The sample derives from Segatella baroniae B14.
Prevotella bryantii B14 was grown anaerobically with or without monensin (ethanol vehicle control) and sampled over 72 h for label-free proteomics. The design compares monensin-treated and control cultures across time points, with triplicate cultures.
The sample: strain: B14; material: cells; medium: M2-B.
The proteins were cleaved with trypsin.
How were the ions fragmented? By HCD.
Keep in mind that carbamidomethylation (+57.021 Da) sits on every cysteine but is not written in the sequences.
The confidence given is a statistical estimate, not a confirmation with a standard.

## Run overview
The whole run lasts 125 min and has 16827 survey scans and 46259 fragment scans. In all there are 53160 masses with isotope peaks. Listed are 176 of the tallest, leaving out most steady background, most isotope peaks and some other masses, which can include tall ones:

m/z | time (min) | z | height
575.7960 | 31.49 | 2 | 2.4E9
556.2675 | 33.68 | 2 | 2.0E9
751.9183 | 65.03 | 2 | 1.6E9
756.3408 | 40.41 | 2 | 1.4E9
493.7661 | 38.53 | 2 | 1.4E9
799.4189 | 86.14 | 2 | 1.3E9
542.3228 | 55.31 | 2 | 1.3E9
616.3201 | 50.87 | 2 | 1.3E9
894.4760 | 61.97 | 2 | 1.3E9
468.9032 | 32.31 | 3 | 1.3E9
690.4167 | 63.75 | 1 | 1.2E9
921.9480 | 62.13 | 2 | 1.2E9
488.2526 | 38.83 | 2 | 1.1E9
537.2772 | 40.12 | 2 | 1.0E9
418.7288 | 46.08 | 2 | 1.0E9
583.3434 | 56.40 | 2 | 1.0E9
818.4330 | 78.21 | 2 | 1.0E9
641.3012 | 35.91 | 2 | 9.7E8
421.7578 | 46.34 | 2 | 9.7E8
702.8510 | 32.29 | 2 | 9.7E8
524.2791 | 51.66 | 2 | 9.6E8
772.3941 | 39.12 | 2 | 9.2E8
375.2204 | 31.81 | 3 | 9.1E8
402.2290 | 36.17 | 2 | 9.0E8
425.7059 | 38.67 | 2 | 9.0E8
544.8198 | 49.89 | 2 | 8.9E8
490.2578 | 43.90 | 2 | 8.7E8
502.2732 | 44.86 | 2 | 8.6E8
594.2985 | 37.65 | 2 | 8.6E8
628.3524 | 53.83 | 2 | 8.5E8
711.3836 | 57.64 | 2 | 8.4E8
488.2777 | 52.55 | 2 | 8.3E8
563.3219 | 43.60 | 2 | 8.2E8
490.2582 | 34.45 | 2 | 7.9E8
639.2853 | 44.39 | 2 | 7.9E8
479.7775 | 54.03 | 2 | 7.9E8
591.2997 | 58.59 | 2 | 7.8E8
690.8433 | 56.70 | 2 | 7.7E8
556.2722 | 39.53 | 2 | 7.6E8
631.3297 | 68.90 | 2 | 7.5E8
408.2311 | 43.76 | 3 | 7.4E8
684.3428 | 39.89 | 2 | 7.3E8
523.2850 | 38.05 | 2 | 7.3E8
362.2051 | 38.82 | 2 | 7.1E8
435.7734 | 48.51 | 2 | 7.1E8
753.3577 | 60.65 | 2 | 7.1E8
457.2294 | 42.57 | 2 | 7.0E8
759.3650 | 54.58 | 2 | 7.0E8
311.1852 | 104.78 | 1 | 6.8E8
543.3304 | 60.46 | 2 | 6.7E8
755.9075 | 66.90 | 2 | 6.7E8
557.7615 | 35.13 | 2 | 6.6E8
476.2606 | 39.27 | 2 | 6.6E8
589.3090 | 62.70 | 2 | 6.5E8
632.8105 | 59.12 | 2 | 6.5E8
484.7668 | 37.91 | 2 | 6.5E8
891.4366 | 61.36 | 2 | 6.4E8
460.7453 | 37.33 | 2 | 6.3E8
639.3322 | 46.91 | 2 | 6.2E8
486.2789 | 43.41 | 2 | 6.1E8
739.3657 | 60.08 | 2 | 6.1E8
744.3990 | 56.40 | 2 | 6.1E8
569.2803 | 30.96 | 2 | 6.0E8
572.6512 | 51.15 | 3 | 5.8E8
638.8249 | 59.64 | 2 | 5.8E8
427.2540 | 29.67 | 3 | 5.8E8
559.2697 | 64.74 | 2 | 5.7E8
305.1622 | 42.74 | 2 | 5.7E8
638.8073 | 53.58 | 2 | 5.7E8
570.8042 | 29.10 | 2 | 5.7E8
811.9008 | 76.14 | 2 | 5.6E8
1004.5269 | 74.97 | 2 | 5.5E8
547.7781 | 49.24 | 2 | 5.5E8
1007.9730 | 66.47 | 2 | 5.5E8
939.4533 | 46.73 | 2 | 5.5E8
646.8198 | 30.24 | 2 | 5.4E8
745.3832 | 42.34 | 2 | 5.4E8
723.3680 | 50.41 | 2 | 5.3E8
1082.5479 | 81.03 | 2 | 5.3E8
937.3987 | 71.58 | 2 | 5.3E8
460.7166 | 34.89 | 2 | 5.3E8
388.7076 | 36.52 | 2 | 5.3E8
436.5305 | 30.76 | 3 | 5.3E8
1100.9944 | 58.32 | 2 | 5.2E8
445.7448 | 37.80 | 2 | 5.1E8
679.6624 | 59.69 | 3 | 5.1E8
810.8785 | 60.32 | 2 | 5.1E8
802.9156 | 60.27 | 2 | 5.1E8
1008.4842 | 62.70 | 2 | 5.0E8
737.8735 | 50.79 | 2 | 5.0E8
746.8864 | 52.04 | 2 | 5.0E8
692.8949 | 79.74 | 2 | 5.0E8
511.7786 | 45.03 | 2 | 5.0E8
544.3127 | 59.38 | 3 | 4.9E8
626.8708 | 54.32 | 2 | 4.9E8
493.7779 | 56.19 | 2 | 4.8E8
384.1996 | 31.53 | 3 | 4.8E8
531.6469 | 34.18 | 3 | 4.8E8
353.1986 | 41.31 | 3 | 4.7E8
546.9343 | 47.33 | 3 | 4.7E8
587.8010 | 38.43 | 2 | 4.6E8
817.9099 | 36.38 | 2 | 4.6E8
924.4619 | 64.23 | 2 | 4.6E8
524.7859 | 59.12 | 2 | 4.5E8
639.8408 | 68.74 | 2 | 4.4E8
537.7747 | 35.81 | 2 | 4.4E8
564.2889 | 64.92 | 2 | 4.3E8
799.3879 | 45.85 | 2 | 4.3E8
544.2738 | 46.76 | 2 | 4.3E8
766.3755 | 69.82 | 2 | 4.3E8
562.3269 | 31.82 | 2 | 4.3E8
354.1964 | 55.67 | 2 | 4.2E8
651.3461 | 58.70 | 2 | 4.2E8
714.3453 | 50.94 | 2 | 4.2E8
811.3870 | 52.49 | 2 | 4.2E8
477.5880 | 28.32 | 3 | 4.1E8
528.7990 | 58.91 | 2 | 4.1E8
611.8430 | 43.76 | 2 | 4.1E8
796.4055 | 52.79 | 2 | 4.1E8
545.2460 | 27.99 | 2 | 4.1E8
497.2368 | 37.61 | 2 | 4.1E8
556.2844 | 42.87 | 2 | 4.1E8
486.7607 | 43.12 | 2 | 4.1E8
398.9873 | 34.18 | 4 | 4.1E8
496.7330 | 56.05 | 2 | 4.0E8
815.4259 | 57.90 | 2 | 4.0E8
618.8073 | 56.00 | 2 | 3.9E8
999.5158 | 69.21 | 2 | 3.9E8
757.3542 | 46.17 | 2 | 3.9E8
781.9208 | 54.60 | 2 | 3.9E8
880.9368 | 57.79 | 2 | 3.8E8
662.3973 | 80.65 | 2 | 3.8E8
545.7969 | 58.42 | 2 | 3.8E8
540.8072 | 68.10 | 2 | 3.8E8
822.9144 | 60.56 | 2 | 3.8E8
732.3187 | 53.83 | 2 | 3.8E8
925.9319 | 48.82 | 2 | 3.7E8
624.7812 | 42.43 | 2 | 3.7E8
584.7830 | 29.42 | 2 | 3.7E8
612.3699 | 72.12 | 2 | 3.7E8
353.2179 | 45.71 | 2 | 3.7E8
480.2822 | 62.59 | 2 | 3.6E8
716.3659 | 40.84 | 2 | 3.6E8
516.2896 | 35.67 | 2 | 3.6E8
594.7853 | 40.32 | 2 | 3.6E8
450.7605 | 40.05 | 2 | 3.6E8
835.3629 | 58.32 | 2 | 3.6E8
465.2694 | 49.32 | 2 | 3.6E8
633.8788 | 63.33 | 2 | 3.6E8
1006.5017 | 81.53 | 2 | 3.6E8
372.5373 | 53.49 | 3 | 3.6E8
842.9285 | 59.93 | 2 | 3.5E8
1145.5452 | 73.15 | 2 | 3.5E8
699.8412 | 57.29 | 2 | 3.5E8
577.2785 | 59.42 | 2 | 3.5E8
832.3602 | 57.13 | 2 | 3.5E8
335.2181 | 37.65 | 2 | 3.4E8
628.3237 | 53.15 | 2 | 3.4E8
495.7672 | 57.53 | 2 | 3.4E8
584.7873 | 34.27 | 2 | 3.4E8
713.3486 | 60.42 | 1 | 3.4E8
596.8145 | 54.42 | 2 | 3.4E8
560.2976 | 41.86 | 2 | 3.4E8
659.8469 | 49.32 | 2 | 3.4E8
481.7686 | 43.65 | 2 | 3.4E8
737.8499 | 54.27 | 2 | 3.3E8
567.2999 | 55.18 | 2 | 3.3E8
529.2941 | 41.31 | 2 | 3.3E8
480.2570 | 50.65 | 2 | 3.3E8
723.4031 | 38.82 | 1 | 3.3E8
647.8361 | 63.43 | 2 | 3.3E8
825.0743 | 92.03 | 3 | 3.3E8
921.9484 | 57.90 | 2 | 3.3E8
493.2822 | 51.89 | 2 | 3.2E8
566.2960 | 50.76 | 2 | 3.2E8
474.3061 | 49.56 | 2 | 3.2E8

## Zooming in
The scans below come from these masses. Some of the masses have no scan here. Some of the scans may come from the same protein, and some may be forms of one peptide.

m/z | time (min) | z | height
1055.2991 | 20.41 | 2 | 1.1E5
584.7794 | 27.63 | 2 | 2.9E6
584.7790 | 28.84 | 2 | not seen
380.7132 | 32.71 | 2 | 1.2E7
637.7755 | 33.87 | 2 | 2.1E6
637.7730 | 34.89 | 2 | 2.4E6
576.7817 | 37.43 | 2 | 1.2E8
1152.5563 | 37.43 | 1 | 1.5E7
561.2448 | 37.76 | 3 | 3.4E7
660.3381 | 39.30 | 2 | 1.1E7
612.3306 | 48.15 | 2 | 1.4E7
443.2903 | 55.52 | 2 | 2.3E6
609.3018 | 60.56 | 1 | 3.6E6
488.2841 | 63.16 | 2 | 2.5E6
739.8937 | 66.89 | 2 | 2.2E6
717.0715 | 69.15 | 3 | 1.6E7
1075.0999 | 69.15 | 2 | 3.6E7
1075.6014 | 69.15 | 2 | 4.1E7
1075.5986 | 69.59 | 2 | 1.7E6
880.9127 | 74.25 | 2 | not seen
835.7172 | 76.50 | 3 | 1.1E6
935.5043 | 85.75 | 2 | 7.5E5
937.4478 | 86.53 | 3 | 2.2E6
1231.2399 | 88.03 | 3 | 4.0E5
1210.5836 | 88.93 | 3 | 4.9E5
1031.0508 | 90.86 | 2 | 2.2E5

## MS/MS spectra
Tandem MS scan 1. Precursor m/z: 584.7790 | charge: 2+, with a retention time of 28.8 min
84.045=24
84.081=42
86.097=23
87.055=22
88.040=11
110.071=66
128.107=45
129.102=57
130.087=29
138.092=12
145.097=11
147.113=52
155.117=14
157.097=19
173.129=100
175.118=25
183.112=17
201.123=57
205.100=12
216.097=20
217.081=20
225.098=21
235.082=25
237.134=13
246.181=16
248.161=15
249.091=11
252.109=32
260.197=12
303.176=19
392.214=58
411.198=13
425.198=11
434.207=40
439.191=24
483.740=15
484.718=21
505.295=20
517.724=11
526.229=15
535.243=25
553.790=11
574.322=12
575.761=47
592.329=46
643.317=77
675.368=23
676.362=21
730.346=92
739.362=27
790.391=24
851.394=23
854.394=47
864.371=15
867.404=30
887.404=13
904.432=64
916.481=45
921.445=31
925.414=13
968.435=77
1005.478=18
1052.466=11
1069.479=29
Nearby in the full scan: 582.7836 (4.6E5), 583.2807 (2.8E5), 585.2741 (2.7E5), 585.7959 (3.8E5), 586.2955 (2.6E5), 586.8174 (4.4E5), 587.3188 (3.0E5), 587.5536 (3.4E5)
Peak annotations: 147.113 -> y(1)+; 248.161 -> y(2)+; 392.214 -> y(4)+; 505.295 -> y(5)+; 592.329 -> y(6)+; 739.362 -> y(7)+; 854.394 -> y(8)+; 968.435 -> y(9)+; 484.718 -> y(9)++; 1069.479 -> y(10)+; 535.243 -> y(10)++; 201.123 -> b(2)+; 129.102 -> y(1)-H2O+; 130.087 -> y(1)-NH3+; 574.322 -> y(6)-H2O+; 675.368 -> y(7)-CH4SO+; 790.391 -> y(8)-CH4SO+; 904.432 -> y(9)-CH4SO+; 1005.478 -> y(10)-CH4SO+; 1052.466 -> y(10)-NH3+; 183.112 -> b(2)-H2O+; 173.129 -> a(2)+; 84.081 -> immonium K-NH3; 86.097 -> immonium L/I; 87.055 -> immonium N; 88.040 -> immonium D
Putative peptide: VTNDM(+15.99)SLGSTK (very strong)
Source protein: Putative lipoprotein (PBR_1938, D8DWB0, Segatella baroniae)

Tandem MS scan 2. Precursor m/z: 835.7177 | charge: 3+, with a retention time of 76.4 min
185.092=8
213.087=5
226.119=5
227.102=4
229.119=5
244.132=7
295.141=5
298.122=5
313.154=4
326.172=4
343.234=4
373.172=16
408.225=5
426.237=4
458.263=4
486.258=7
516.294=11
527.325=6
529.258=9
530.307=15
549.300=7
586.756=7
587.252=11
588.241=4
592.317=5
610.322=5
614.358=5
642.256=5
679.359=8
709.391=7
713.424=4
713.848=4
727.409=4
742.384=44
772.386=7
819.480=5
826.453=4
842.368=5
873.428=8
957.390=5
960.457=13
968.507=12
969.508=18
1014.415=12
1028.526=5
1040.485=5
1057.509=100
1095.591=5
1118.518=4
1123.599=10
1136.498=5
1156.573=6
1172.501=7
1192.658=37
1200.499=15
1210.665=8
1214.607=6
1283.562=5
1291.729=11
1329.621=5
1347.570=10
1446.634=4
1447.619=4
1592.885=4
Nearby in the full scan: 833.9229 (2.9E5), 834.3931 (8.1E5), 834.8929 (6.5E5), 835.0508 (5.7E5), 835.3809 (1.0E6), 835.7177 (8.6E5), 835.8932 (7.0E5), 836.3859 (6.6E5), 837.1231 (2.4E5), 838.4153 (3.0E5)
Peak annotations: nothing assigned
Putative peptide: no confident match

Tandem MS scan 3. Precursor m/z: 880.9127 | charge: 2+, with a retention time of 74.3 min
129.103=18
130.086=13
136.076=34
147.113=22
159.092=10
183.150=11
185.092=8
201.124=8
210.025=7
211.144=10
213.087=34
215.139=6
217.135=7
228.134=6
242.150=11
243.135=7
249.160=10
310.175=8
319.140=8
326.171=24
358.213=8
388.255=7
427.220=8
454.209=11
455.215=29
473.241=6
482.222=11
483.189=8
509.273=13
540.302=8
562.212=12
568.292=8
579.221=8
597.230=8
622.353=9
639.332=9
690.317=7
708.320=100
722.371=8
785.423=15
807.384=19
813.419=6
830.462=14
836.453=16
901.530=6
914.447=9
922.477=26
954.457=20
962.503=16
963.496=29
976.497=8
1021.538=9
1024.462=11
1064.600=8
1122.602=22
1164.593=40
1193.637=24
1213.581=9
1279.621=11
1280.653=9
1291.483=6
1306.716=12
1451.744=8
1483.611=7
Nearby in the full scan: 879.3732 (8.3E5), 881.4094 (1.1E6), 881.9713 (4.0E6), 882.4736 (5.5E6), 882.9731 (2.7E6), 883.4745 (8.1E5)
Peak annotations: 147.113 -> y(1)+; 482.222 -> y(4)+; 708.320 -> y(6)+; 807.384 -> y(7)+; 954.457 -> y(8)+; 1164.593 -> y(10)+; 319.140 -> b(4)+; 597.230 -> b(6)+; 129.103 -> y(1)-H2O+; 130.086 -> y(1)-NH3+; 579.221 -> b(6)-H2O+; 326.171 -> internal DPI; 358.213 -> internal PIF; 473.241 -> internal DPIF; 483.189 -> internal FGYD; 562.212 -> internal PEGYD; 136.076 -> immonium Y
Putative peptide: GGFGYDPIFVPEGYDK (strong)
Source protein: dITP/XTP pyrophosphatase (rdgB, D8DXP3, Segatella baroniae)

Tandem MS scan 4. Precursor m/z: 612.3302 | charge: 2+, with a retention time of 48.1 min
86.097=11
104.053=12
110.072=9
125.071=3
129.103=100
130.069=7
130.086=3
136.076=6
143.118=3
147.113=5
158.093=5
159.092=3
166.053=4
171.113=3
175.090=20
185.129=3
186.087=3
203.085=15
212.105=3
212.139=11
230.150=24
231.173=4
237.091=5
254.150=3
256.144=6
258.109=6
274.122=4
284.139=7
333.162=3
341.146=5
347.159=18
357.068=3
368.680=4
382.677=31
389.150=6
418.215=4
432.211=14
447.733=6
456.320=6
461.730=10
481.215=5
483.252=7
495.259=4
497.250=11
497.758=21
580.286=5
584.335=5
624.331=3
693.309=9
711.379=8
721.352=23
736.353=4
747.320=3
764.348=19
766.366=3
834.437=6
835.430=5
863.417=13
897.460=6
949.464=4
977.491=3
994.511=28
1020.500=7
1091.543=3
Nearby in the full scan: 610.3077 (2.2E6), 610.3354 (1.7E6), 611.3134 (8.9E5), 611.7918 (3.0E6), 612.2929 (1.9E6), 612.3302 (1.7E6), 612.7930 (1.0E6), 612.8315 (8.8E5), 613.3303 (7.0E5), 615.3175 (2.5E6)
Peak annotations: nothing assigned
Putative peptide: none found

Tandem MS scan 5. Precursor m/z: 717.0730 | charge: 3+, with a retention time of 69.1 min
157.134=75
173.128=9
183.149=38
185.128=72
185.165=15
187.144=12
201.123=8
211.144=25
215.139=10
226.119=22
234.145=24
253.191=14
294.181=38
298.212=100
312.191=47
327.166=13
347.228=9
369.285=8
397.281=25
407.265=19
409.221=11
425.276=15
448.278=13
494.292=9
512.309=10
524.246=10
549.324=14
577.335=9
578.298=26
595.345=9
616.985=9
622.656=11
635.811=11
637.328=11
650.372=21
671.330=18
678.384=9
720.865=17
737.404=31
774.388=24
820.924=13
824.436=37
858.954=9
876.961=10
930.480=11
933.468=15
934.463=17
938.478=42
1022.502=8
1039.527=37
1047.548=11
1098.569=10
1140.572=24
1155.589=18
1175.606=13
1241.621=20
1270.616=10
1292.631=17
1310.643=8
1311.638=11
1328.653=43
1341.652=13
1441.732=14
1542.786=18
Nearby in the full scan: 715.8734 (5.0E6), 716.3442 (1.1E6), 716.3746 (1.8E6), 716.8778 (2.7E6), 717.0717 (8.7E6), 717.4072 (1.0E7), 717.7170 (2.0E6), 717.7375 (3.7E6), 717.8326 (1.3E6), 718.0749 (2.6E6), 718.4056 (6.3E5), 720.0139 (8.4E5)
Peak annotations: 234.145 -> y(2)+; 347.228 -> y(3)+; 448.278 -> y(4)+; 549.324 -> y(5)+; 650.372 -> y(6)+; 737.404 -> y(7)+; 824.436 -> y(8)+; 938.478 -> y(9)+; 1039.527 -> y(10)+; 1140.572 -> y(11)+; 1241.621 -> y(12)+; 1328.653 -> y(13)+; 1441.732 -> y(14)+; 1542.786 -> y(15)+; 876.961 -> y(17)++; 185.128 -> b(2)+; 298.212 -> b(3)+; 397.281 -> b(4)+; 1022.502 -> y(10)-NH3+; 1310.643 -> y(13)-H2O+; 1311.638 -> y(13)-NH3+; 157.134 -> a(2)+; 369.285 -> a(4)+; 173.128 -> internal IS-CO; 183.149 -> internal PI-CO; 187.144 -> internal IT-CO; 201.123 -> internal IS; 211.144 -> internal PI; 215.139 -> internal IT; 294.181 -> internal PIT-H2O; 312.191 -> internal PIT; 425.276 -> internal PITI; 512.309 -> internal PITIS
Putative peptide: AIIVPITISTTTNSSTTTISK (very strong)
Source protein: Putative lipoprotein (PBR_1938, D8DWB0, Segatella baroniae)
Likely co-fragmented peptide: LGIPQTVVADGPAGVHIDAYR (3+), giving 409.221 -> y(3)+; 524.246 -> y(4)+; 637.328 -> y(5)+; 774.388 -> y(6)+; 930.480 -> y(8)+; 1098.569 -> y(10)+; 1155.589 -> y(11)+; 1270.616 -> y(12)+; 1341.652 -> y(13)+

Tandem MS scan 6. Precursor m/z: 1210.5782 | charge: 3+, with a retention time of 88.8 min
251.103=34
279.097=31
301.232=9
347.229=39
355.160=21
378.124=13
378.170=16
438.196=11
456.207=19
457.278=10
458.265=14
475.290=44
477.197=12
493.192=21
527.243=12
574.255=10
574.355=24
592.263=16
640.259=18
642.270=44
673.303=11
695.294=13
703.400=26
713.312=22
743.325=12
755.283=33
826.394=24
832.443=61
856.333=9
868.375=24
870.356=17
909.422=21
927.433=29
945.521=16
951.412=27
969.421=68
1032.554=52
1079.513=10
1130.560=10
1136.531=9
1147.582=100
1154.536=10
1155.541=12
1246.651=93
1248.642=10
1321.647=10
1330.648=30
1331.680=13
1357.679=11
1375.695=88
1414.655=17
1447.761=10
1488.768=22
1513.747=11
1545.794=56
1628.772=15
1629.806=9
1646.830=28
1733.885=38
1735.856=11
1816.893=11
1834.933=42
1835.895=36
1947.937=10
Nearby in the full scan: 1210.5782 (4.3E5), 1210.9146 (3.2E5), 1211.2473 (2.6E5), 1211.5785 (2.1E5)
Peak annotations: 347.229 -> y(3)+; 475.290 -> y(4)+; 574.355 -> y(5)+; 703.400 -> y(6)+; 832.443 -> y(7)+; 945.521 -> y(8)+; 1032.554 -> y(9)+; 1147.582 -> y(10)+; 1246.651 -> y(11)+; 1375.695 -> y(12)+; 1488.768 -> y(13)+; 1545.794 -> y(14)+; 1646.830 -> y(15)+; 1733.885 -> y(16)+; 1834.933 -> y(17)+; 1330.648 -> y(25)++; 279.097 -> b(2)+; 378.170 -> b(3)+; 493.192 -> b(4)+; 640.259 -> b(5)+; 755.283 -> b(6)+; 868.375 -> b(7)+; 969.421 -> b(8)+; 457.278 -> y(4)-H2O+; 458.265 -> y(4)-NH3+; 1130.560 -> y(10)-NH3+; 1357.679 -> y(12)-H2O+; 1629.806 -> y(15)-NH3+; 1816.893 -> y(17)-H2O+; 1321.647 -> y(25)-H2O++; 951.412 -> b(8)-H2O+; 251.103 -> a(2)+; 355.160 -> internal PQE; 456.207 -> internal TPQE; 477.197 -> internal VDFD; 527.243 -> internal PQETA; 642.270 -> internal PQETAD
Putative peptide: DYVDFDLTPQETADALTSTGLEVDSLEEVQSIK with an M+1 precursor (strong)
Source protein: Phenylalanine--tRNA ligase beta subunit (pheT_1, D8DYS5, Segatella baroniae)

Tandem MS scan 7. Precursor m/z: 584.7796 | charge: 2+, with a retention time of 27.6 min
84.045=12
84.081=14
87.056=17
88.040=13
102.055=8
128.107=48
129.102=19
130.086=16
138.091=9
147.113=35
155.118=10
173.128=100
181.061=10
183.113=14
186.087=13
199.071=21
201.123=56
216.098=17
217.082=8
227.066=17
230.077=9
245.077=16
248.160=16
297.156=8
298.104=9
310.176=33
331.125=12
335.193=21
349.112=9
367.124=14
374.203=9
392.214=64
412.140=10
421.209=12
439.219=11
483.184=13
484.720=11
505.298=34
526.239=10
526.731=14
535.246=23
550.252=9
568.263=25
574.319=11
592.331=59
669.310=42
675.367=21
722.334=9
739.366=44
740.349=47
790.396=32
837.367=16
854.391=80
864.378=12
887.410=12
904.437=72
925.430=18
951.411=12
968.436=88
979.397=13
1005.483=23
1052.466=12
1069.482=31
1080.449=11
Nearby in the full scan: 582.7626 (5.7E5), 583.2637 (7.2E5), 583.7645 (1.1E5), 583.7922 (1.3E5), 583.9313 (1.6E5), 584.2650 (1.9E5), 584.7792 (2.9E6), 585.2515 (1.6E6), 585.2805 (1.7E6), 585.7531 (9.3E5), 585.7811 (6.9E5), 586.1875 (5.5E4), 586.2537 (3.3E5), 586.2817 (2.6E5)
The same precursor as scan 1. Shared peaks include that scan's y(5)+, y(6)+, y(7)+, y(8)+, y(9)+, y(9)++, y(10)+ and y(10)++.
Peak annotations: 147.113 -> y(1)+; 248.160 -> y(2)+; 335.193 -> y(3)+; 392.214 -> y(4)+; 505.298 -> y(5)+; 592.331 -> y(6)+; 739.366 -> y(7)+; 854.391 -> y(8)+; 968.436 -> y(9)+; 484.720 -> y(9)++; 1069.482 -> y(10)+; 535.246 -> y(10)++; 201.123 -> b(2)+; 129.102 -> y(1)-H2O+; 130.086 -> y(1)-NH3+; 374.203 -> y(4)-H2O+; 574.319 -> y(6)-H2O+; 675.367 -> y(7)-CH4SO+; 722.334 -> y(7)-NH3+; 790.396 -> y(8)-CH4SO+; 837.367 -> y(8)-NH3+; 904.437 -> y(9)-CH4SO+; 951.411 -> y(9)-NH3+; 1005.483 -> y(10)-CH4SO+; 1052.466 -> y(10)-NH3+; 526.239 -> y(10)-H2O++; 526.731 -> y(10)-NH3++; 183.113 -> b(2)-H2O+; 297.156 -> b(3)-H2O+; 173.128 -> a(2)+; 216.098 -> internal TN; 230.077 -> internal ND; 331.125 -> internal TND; 84.081 -> immonium K-NH3; 87.056 -> immonium N; 88.040 -> immonium D
Putative peptide: VTNDM(+15.99)SLGSTK (very strong)
Source protein: Putative lipoprotein (PBR_1938, D8DWB0, Segatella baroniae)
Likely co-fragmented peptide: EDANATEEYK (2+), giving 245.077 -> b(2)+; 310.176 -> y(2)+; 439.219 -> y(3)+; 568.263 -> y(4)+; 669.310 -> y(5)+; 740.349 -> y(6)+; 925.430 -> y(8)+

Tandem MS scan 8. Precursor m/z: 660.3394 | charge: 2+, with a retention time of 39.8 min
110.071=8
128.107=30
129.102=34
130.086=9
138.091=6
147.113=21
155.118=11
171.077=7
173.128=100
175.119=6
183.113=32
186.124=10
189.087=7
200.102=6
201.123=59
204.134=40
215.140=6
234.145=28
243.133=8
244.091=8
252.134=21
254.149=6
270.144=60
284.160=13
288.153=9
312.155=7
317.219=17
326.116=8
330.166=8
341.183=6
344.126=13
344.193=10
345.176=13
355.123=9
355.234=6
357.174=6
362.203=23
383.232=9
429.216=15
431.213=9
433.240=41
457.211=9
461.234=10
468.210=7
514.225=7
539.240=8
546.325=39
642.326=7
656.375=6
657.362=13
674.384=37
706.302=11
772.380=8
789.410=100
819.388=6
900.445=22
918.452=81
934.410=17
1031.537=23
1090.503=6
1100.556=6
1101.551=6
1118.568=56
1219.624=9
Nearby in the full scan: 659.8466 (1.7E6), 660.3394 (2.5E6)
Peak annotations: nothing assigned
Putative peptide: unidentified

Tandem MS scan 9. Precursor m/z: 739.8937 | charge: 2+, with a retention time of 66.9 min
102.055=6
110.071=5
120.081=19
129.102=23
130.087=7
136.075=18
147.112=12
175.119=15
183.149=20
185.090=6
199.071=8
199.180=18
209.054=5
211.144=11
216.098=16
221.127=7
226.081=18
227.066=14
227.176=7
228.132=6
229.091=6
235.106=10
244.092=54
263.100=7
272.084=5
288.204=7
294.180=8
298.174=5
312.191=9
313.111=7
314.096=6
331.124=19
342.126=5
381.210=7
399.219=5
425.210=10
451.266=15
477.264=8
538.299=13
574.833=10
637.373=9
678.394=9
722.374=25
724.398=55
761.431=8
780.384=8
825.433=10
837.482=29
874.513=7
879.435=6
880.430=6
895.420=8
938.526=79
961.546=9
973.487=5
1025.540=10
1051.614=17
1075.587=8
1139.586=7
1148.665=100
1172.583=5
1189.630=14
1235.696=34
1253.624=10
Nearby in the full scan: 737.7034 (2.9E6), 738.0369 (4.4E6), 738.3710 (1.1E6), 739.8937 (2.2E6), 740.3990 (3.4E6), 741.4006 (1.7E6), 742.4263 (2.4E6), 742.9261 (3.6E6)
Peak annotations: 175.119 -> y(1)+; 425.210 -> y(3)+; 538.299 -> y(4)+; 724.398 -> y(6)+; 837.482 -> y(7)+; 938.526 -> y(8)+; 1051.614 -> y(9)+; 1148.665 -> y(10)+; 574.833 -> y(10)++; 1235.696 -> y(11)+; 244.092 -> b(2)+; 331.124 -> b(3)+; 226.081 -> b(2)-H2O+; 227.066 -> b(2)-NH3+; 313.111 -> b(3)-H2O+; 314.096 -> b(3)-NH3+; 216.098 -> a(2)+; 183.149 -> internal PI-CO; 185.090 -> internal SP; 211.144 -> internal PI; 294.180 -> internal PIT-H2O; 298.174 -> internal SPI; 312.191 -> internal PIT; 102.055 -> immonium E; 136.075 -> immonium Y
Putative peptide: NESPITISVIYSR (very strong)
Source protein: Putative lipoprotein (PBR_1938, D8DWB0, Segatella baroniae)
Likely co-fragmented peptide: LLNNSLM(+15.99)NIYLR (2+), giving 227.176 -> b(2)+; 288.204 -> y(2)+; 451.266 -> y(3)+; 678.394 -> y(5)+; 825.433 -> y(6)+; 1025.540 -> y(8)+; 1139.586 -> y(9)+; 1253.624 -> y(10)+

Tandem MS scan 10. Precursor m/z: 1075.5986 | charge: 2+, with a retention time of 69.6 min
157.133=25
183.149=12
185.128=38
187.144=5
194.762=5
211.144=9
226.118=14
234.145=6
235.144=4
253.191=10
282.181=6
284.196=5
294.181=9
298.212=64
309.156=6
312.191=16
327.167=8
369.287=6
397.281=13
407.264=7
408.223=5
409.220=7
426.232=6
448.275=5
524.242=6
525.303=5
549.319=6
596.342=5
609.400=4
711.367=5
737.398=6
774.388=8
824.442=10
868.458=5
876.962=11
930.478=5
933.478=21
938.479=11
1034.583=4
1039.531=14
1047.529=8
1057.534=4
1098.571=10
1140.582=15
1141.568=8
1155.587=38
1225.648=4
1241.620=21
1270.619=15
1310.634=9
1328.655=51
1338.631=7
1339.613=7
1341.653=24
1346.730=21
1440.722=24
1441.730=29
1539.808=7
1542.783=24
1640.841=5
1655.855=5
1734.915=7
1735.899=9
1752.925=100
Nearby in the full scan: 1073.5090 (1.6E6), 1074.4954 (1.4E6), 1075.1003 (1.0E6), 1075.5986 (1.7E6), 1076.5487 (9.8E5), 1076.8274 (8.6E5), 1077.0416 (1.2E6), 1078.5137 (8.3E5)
Peak annotations: 234.145 -> y(2)+; 448.275 -> y(4)+; 549.319 -> y(5)+; 737.398 -> y(7)+; 824.442 -> y(8)+; 938.479 -> y(9)+; 1039.531 -> y(10)+; 1140.582 -> y(11)+; 1241.620 -> y(12)+; 1328.655 -> y(13)+; 1441.730 -> y(14)+; 1542.783 -> y(15)+; 1655.855 -> y(16)+; 1752.925 -> y(17)+; 876.962 -> y(17)++; 185.128 -> b(2)+; 298.212 -> b(3)+; 397.281 -> b(4)+; 1310.634 -> y(13)-H2O+; 1734.915 -> y(17)-H2O+; 1735.899 -> y(17)-NH3+; 868.458 -> y(17)-NH3++; 157.133 -> a(2)+; 369.287 -> a(4)+; 183.149 -> internal PI-CO; 211.144 -> internal PI; 294.181 -> internal PIT-H2O; 312.191 -> internal PIT
Putative peptide: AIIVPITISTTTNSSTTTISK with an M+1 precursor (very strong)
Source protein: Putative lipoprotein (PBR_1938, D8DWB0, Segatella baroniae)

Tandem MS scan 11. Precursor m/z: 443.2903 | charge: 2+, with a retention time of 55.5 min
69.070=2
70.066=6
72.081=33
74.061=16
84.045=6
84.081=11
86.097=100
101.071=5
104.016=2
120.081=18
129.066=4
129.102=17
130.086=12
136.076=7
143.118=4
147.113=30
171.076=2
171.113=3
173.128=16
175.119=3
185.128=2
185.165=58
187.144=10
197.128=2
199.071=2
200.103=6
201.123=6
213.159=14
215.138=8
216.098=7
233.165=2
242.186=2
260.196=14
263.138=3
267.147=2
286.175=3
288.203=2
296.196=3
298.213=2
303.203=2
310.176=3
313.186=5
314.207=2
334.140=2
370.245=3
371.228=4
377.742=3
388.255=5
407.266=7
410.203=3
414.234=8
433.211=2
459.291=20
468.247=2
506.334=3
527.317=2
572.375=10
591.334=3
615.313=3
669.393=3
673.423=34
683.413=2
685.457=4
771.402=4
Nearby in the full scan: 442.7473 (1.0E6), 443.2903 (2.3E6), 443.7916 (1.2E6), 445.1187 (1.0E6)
Peak annotations: 147.113 -> y(1)+; 388.255 -> y(3)+; 572.375 -> y(5)+; 685.457 -> y(6)+; 201.123 -> b(2)+; 314.207 -> b(3)+; 129.102 -> y(1)-H2O+; 130.086 -> y(1)-NH3+; 370.245 -> y(3)-H2O+; 371.228 -> y(3)-NH3+; 296.196 -> b(3)-H2O+; 74.061 -> a(1)+; 173.128 -> a(2)+; 185.128 -> internal IA; 185.165 -> internal VI-CO; 213.159 -> internal VI; 298.213 -> internal IAL; 72.081 -> immonium V; 84.045 -> immonium Q-NH3; 84.081 -> immonium K-NH3; 86.097 -> immonium L/I; 101.071 -> immonium Q
Putative peptide: TVIALIQK (weak) or TVIALQIK (weak)
The peaks leave doubt about the order of one residue pair.
Source protein: dITP/XTP pyrophosphatase (rdgB, D8DXP3, Segatella baroniae), if the peptide is right

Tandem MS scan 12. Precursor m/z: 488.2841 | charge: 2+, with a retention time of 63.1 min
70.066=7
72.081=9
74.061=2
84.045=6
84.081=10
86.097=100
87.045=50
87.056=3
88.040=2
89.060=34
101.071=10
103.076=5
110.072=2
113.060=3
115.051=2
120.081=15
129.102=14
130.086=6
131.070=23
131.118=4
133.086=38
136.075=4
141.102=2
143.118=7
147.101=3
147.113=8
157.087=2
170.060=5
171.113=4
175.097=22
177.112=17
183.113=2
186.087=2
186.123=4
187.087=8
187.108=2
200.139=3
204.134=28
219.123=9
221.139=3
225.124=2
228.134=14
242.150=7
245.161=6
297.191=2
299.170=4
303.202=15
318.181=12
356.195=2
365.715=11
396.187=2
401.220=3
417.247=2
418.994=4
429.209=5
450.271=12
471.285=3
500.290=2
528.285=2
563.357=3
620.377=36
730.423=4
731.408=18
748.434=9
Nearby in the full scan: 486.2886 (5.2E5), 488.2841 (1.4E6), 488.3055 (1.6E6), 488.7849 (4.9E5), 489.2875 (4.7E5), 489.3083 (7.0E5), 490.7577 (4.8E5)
Peak annotations: 147.113 -> y(1)+; 204.134 -> y(2)+; 303.202 -> y(3)+; 450.271 -> y(4)+; 563.357 -> y(5)+; 620.377 -> y(6)+; 748.434 -> y(7)+; 115.051 -> b(2)+; 228.134 -> b(3)+; 356.195 -> b(4)+; 129.102 -> y(1)-H2O+; 130.086 -> y(1)-NH3+; 186.123 -> y(2)-H2O+; 187.108 -> y(2)-NH3+; 731.408 -> y(7)-NH3+; 396.187 -> b(5)-NH3+; 87.056 -> a(2)+; 200.139 -> a(3)+; 143.118 -> internal GL-CO; 171.113 -> internal GL; 186.087 -> internal QG; 242.150 -> internal LQ; 299.170 -> internal GLQ; 318.181 -> internal GLF; 417.247 -> internal GLFV; 72.081 -> immonium V; 84.045 -> immonium Q-NH3; 84.081 -> immonium K-NH3; 86.097 -> immonium L/I; 101.071 -> immonium Q; 120.081 -> immonium F
Putative peptide: GGLQGLFVGK (very strong)
Source protein: Phenylalanine--tRNA ligase beta subunit (pheT_1, D8DYS5, Segatella baroniae)

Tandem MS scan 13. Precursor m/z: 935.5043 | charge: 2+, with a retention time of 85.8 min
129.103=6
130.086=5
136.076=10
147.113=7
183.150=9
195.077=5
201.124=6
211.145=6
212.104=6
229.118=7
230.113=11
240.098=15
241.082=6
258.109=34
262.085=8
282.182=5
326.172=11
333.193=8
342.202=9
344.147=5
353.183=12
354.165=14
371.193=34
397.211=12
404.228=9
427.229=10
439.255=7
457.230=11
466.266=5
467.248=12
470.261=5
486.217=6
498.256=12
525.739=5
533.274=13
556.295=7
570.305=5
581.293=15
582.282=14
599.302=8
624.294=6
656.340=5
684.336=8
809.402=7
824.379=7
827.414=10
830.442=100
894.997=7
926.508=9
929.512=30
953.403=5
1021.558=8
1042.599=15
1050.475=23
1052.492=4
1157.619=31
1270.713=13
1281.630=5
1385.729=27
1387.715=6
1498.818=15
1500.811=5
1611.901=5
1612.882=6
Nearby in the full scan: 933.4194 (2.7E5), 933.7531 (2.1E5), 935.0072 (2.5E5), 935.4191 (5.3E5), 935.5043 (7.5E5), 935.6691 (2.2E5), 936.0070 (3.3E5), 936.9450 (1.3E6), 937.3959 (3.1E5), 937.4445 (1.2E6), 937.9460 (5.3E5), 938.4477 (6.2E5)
Peak annotations: nothing assigned
Putative peptide: unassigned

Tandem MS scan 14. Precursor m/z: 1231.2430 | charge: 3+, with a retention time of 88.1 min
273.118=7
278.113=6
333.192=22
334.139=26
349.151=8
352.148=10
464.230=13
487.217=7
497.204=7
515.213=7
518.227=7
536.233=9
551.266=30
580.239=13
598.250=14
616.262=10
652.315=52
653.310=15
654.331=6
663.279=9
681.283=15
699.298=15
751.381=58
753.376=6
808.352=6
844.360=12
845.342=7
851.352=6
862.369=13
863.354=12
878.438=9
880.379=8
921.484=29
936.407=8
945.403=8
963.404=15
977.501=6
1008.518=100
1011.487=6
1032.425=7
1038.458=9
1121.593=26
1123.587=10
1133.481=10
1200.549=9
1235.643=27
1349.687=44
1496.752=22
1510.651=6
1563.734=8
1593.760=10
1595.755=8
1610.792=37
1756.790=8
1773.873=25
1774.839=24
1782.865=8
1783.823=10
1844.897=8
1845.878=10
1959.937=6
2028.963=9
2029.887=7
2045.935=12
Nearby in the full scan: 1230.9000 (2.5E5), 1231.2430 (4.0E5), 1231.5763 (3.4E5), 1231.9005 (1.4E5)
Peak annotations: 333.192 -> y(2)+; 464.230 -> y(3)+; 551.266 -> y(4)+; 652.315 -> y(5)+; 751.381 -> y(6)+; 921.484 -> y(8)+; 1008.518 -> y(9)+; 1121.593 -> y(10)+; 1235.643 -> y(11)+; 1349.687 -> y(12)+; 1496.752 -> y(13)+; 1610.792 -> y(14)+; 1773.873 -> y(15)+; 1844.897 -> y(16)+; 352.148 -> b(3)+; 515.213 -> b(4)+; 616.262 -> b(5)+; 880.379 -> b(7)+; 1593.760 -> y(14)-NH3+; 878.438 -> y(15)-H2O++; 2028.963 -> y(18)-NH3+; 334.139 -> b(3)-H2O+; 497.204 -> b(4)-H2O+; 598.250 -> b(5)-H2O+; 699.298 -> b(6)-H2O+; 862.369 -> b(7)-H2O+; 963.404 -> b(8)-H2O+; 487.217 -> a(4)+; 273.118 -> internal SNA; 278.113 -> internal YN; 349.151 -> internal NAY
Putative peptide: TSYYTTYTSTSTSTVSNAYNFNNISGIVTSMWK with an M+2 precursor (strong) or TSYYTTYTSTSTSTVSN(+0.98)AYNFNNISGIVTSMWK with an M+1 precursor (very weak)
Deamidation and a 13C precursor both add about 1 Da.
Source protein: Putative lipoprotein (PBR_1938, D8DWB0, Segatella baroniae)

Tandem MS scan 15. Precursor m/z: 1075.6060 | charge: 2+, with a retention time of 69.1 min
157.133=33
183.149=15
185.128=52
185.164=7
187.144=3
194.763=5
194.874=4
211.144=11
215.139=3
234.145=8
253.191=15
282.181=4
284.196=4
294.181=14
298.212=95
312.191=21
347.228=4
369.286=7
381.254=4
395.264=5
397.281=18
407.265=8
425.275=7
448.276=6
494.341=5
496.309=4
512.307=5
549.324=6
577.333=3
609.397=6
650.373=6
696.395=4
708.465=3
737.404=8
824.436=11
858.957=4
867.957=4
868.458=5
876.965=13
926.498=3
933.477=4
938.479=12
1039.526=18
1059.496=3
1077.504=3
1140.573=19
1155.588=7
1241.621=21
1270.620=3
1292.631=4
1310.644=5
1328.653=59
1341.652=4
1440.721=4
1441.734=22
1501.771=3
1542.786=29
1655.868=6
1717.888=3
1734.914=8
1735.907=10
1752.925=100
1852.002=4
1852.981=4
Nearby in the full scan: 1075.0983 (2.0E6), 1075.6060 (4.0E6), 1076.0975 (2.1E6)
Peak annotations: 234.145 -> y(2)+; 347.228 -> y(3)+; 448.276 -> y(4)+; 549.324 -> y(5)+; 650.373 -> y(6)+; 737.404 -> y(7)+; 824.436 -> y(8)+; 938.479 -> y(9)+; 1039.526 -> y(10)+; 1140.573 -> y(11)+; 1241.621 -> y(12)+; 1328.653 -> y(13)+; 1441.734 -> y(14)+; 1542.786 -> y(15)+; 1655.868 -> y(16)+; 1752.925 -> y(17)+; 876.965 -> y(17)++; 1852.002 -> y(18)+; 926.498 -> y(18)++; 185.128 -> b(2)+; 298.212 -> b(3)+; 397.281 -> b(4)+; 708.465 -> b(7)+; 1310.644 -> y(13)-H2O+; 1734.914 -> y(17)-H2O+; 1735.907 -> y(17)-NH3+; 867.957 -> y(17)-H2O++; 868.458 -> y(17)-NH3++; 157.133 -> a(2)+; 369.286 -> a(4)+; 183.149 -> internal PI-CO; 187.144 -> internal IT-CO; 211.144 -> internal PI; 215.139 -> internal IT; 294.181 -> internal PIT-H2O; 312.191 -> internal PIT; 425.275 -> internal PITI; 512.307 -> internal PITIS
Putative peptide: AIIVPITISTTTNSSTTTISK with an M+1 precursor (very strong)
Source protein: Putative lipoprotein (PBR_1938, D8DWB0, Segatella baroniae)

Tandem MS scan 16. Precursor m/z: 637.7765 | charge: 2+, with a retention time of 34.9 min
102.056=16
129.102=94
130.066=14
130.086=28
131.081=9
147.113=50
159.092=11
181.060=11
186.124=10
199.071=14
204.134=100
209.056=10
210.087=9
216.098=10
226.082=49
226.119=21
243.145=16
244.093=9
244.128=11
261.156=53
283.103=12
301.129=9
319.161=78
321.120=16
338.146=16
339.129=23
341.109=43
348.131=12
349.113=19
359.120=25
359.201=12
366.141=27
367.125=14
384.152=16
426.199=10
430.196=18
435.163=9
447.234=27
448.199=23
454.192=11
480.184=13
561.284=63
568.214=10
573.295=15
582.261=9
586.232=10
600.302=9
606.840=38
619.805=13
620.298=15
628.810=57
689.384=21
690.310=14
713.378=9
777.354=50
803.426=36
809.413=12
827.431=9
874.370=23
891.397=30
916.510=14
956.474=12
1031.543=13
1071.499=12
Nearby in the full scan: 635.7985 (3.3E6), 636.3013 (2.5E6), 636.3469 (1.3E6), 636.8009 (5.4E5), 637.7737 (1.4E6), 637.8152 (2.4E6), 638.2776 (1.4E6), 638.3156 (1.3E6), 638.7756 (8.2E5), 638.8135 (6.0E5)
Peak annotations: 147.113 -> y(1)+; 261.156 -> y(2)+; 447.234 -> y(3)+; 561.284 -> y(4)+; 777.354 -> y(6)+; 891.397 -> y(7)+; 582.261 -> y(10)++; 226.082 -> b(2)+; 283.103 -> b(3)+; 384.152 -> b(4)+; 129.102 -> y(1)-H2O+; 130.086 -> y(1)-NH3+; 243.145 -> y(2)-H2O+; 244.128 -> y(2)-NH3+; 874.370 -> y(7)-NH3+; 209.056 -> b(2)-NH3+; 366.141 -> b(4)-H2O+; 367.125 -> b(4)-NH3+; 480.184 -> b(5)-H2O+; 102.056 -> immonium E; 159.092 -> immonium W
Putative peptide: (-17.03)-QNGTNSENWNK (strong)
Source protein: Putative lipoprotein (PBR_1938, D8DWB0, Segatella baroniae)
Likely co-fragmented peptide: ENDLNKLEDGK (2+), giving 204.134 -> y(2)+; 244.093 -> b(2)+; 319.161 -> y(3)+; 359.120 -> b(3)+; 689.384 -> y(6)+; 803.426 -> y(7)+; 827.431 -> b(7)+; 916.510 -> y(8)+; 956.474 -> b(8)+; 1031.543 -> y(9)+; 1071.499 -> b(9)+

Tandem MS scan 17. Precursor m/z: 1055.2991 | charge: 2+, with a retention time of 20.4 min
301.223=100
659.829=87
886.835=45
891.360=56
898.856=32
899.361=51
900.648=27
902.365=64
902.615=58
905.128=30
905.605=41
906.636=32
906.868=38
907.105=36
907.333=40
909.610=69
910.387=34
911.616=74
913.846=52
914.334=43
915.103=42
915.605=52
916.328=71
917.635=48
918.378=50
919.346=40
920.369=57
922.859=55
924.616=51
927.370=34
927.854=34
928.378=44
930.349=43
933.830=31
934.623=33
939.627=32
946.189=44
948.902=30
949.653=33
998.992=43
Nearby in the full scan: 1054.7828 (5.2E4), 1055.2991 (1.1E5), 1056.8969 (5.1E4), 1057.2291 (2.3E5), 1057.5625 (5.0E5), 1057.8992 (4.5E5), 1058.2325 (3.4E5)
Peak annotations: nothing assigned
Putative peptide: unidentified

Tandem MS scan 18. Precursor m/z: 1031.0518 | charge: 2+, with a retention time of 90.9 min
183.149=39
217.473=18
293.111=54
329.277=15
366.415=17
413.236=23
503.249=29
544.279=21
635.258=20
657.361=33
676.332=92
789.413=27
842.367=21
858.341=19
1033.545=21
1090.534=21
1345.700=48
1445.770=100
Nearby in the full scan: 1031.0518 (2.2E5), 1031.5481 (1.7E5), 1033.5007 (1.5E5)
Peak annotations: 676.332 -> y(6)+; 789.413 -> y(7)+; 1033.545 -> y(9)+; 1445.770 -> y(13)+; 293.111 -> b(2)+; 503.249 -> b(4)+; 413.236 -> internal IPTT; 544.279 -> internal PTTLM; 657.361 -> internal PTTLMI
Putative peptide: YELPIPTTLMIIPVDSMK (strong)
Source protein: Putative lipoprotein (PBR_1938, D8DWB0, Segatella baroniae)

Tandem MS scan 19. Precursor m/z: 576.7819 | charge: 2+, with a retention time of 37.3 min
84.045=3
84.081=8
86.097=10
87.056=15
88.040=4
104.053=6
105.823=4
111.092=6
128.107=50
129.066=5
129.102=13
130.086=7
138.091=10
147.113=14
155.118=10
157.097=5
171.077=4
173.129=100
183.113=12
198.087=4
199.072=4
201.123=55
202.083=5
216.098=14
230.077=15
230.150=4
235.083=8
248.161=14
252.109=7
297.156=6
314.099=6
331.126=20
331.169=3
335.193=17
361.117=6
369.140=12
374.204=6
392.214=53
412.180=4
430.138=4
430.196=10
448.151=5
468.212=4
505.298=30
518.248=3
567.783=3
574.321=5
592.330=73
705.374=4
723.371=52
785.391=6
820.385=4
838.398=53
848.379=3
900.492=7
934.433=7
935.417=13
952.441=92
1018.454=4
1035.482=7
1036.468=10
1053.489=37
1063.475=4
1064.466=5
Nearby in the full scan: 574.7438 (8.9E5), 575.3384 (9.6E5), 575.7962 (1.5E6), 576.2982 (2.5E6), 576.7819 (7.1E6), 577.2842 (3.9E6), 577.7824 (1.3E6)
Against scan 1, this peptide measures about 15.99 Da lighter. The peaks in common include scan 1's b(2)+, y(1)+, y(2)+, y(4)+, y(5)+ and y(6)+. Shifted by that mass: that scan's y(7)+ to 723.371, y(8)+ to 838.398, y(9)+ to 952.441, y(10)+ to 1053.489.
Peak annotations: 147.113 -> y(1)+; 248.161 -> y(2)+; 335.193 -> y(3)+; 392.214 -> y(4)+; 505.298 -> y(5)+; 592.330 -> y(6)+; 723.371 -> y(7)+; 838.398 -> y(8)+; 952.441 -> y(9)+; 1053.489 -> y(10)+; 201.123 -> b(2)+; 430.196 -> b(4)+; 129.102 -> y(1)-H2O+; 130.086 -> y(1)-NH3+; 230.150 -> y(2)-H2O+; 374.204 -> y(4)-H2O+; 574.321 -> y(6)-H2O+; 820.385 -> y(8)-H2O+; 934.433 -> y(9)-H2O+; 935.417 -> y(9)-NH3+; 468.212 -> y(9)-NH3++; 1035.482 -> y(10)-H2O+; 1036.468 -> y(10)-NH3+; 518.248 -> y(10)-H2O++; 183.113 -> b(2)-H2O+; 297.156 -> b(3)-H2O+; 412.180 -> b(4)-H2O+; 173.129 -> a(2)+; 198.087 -> internal TN-H2O; 202.083 -> internal ND-CO; 216.098 -> internal TN; 230.077 -> internal ND; 331.126 -> internal TND; 361.117 -> internal NDM; 448.151 -> internal NDMS; 84.081 -> immonium K-NH3; 86.097 -> immonium L/I; 87.056 -> immonium N; 88.040 -> immonium D; 104.053 -> immonium M
Putative peptide: VTNDMSLGSTK (very strong)
Source protein: Putative lipoprotein (PBR_1938, D8DWB0, Segatella baroniae)

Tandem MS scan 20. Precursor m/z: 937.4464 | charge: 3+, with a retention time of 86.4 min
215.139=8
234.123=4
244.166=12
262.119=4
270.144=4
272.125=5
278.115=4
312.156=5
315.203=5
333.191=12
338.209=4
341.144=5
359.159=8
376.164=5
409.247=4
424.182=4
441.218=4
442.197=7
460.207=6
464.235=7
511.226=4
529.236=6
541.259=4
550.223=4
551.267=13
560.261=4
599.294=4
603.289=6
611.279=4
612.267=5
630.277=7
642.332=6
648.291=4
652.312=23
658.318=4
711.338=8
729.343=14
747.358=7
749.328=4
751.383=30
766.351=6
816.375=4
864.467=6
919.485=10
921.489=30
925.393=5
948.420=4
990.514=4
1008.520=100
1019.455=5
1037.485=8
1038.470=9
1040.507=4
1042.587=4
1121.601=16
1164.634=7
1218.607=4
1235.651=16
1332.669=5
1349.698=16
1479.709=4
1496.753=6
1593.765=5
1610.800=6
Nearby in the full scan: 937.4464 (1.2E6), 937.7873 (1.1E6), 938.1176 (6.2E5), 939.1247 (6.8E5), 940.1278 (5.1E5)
Peak annotations: 333.191 -> y(2)+; 464.235 -> y(3)+; 551.267 -> y(4)+; 652.312 -> y(5)+; 751.383 -> y(6)+; 864.467 -> y(7)+; 921.489 -> y(8)+; 1008.520 -> y(9)+; 1121.601 -> y(10)+; 1235.651 -> y(11)+; 1349.698 -> y(12)+; 1496.753 -> y(13)+; 1610.800 -> y(14)+; 1037.485 -> b(11)+; 990.514 -> y(9)-H2O+; 1218.607 -> y(11)-NH3+; 1332.669 -> y(12)-NH3+; 1593.765 -> y(14)-NH3+; 272.125 -> b(3)-H2O+; 359.159 -> b(4)-H2O+; 460.207 -> b(5)-H2O+; 648.291 -> b(7)-H2O+; 747.358 -> b(8)-H2O+; 948.420 -> b(10)-H2O+; 1019.455 -> b(11)-H2O+; 234.123 -> internal NF-CO; 262.119 -> internal NF; 278.115 -> internal YN; 376.164 -> internal NFN
Putative peptide: TSTSTSTVSNAYNFNNISGIVTSMWK (very strong)
Source protein: Putative lipoprotein (PBR_1938, D8DWB0, Segatella baroniae)

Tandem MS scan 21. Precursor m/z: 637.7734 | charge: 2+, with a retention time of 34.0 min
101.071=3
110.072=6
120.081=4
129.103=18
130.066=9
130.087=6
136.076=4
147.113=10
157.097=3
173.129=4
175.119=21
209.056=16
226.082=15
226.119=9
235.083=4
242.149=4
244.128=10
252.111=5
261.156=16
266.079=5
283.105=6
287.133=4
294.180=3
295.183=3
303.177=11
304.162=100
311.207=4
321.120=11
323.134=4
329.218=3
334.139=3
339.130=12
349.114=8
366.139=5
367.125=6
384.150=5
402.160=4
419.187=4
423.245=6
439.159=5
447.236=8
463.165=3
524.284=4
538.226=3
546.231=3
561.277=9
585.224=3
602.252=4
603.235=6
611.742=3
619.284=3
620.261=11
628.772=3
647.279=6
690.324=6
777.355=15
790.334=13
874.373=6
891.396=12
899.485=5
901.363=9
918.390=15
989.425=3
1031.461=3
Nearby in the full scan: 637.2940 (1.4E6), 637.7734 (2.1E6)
The same precursor as scan 16. The peaks in common include that scan's b(3)+, b(4)+, y(1)+, y(2)+, y(3)+, y(4)+, y(6)+ and y(7)+.
Peak annotations: 147.113 -> y(1)+; 261.156 -> y(2)+; 447.236 -> y(3)+; 561.277 -> y(4)+; 690.324 -> y(5)+; 777.355 -> y(6)+; 891.396 -> y(7)+; 226.082 -> b(2)+; 283.105 -> b(3)+; 384.150 -> b(4)+; 585.224 -> b(6)+; 129.103 -> y(1)-H2O+; 130.087 -> y(1)-NH3+; 244.128 -> y(2)-NH3+; 874.373 -> y(7)-NH3+; 1031.461 -> y(9)-H2O+; 209.056 -> b(2)-NH3+; 266.079 -> b(3)-NH3+; 366.139 -> b(4)-H2O+; 367.125 -> b(4)-NH3+; 628.772 -> prec-H2O++; 101.071 -> immonium Q
Putative peptide: (-17.03)-QNGTNSENWNK (very strong)
Source protein: Putative lipoprotein (PBR_1938, D8DWB0, Segatella baroniae)

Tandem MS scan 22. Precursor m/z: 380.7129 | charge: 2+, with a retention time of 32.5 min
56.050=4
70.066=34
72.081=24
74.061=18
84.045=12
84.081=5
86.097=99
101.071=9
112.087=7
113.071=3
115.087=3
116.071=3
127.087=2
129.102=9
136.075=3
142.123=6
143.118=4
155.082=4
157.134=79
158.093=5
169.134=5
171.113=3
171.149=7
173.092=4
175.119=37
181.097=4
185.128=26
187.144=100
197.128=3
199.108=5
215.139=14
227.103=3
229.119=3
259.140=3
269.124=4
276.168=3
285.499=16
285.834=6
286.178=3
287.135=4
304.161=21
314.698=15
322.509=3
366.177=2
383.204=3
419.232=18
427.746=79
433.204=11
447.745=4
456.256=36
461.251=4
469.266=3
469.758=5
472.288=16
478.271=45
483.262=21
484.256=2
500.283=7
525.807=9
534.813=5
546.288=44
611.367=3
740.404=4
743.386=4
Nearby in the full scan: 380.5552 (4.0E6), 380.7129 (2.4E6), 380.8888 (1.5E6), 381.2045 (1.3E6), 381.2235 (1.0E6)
Peak annotations: nothing assigned
Putative peptide: no peptide assigned

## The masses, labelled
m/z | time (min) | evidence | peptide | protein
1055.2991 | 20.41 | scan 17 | not assigned | -
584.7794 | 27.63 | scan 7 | VTNDM(+15.99)SLGSTK | Putative lipoprotein (D8DWB0)
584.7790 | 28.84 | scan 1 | VTNDM(+15.99)SLGSTK | Putative lipoprotein (D8DWB0)
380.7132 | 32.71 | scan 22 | not assigned | -
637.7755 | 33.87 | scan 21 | (-17.03)-QNGTNSENWNK | Putative lipoprotein (D8DWB0)
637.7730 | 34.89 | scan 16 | (-17.03)-QNGTNSENWNK | Putative lipoprotein (D8DWB0)
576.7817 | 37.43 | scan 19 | VTNDMSLGSTK | Putative lipoprotein (D8DWB0)
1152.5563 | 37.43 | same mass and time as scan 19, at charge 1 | VTNDMSLGSTK | Putative lipoprotein (D8DWB0)
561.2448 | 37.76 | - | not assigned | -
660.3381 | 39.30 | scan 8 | not assigned | -
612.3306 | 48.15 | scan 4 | not assigned | -
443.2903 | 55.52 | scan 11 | TVIALIQK (uncertain) | rdgB, if the peptide is right
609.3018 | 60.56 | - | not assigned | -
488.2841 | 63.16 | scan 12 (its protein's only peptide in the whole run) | GGLQGLFVGK | Phenylalanine--tRNA ligase beta subunit (D8DYS5) (rests on one peptide)
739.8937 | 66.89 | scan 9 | NESPITISVIYSR | Putative lipoprotein (D8DWB0)
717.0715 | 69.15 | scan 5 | AIIVPITISTTTNSSTTTISK | Putative lipoprotein (D8DWB0)
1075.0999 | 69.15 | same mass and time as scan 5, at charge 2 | AIIVPITISTTTNSSTTTISK | Putative lipoprotein (D8DWB0)
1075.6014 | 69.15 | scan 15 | AIIVPITISTTTNSSTTTISK with an M+1 precursor | Putative lipoprotein (D8DWB0)
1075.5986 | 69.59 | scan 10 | AIIVPITISTTTNSSTTTISK with an M+1 precursor | Putative lipoprotein (D8DWB0)
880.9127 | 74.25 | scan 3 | GGFGYDPIFVPEGYDK | rdgB
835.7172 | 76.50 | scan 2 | not assigned | -
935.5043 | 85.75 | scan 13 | not assigned | -
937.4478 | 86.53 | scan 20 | TSTSTSTVSNAYNFNNISGIVTSMWK | Putative lipoprotein (D8DWB0)
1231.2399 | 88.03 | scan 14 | TSYYTTYTSTSTSTVSNAYNFNNISGIVTSMWK with an M+2 precursor | Putative lipoprotein (D8DWB0)
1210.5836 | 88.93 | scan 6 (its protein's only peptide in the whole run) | DYVDFDLTPQETADALTSTGLEVDSLEEVQSIK with an M+1 precursor | Phenylalanine--tRNA ligase beta subunit (D8DYS5) (rests on one peptide)
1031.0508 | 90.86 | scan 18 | YELPIPTTLMIIPVDSMK | Putative lipoprotein (D8DWB0)

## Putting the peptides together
- Scans 1, 5, 7, 9, 10, 14, 15, 16, 18, 19, 20 and 21: 7 peptides of Putative lipoprotein (PBR_1938, D8DWB0, Segatella baroniae). These scans cover residues 374-391, 404-436, 439-481 and 491-503 of its 507 residues.
- Scans 6 and 12: 2 peptides of Phenylalanine--tRNA ligase beta subunit (pheT_1, D8DYS5, Segatella baroniae). These scans cover residues 10-52 of its 171 residues.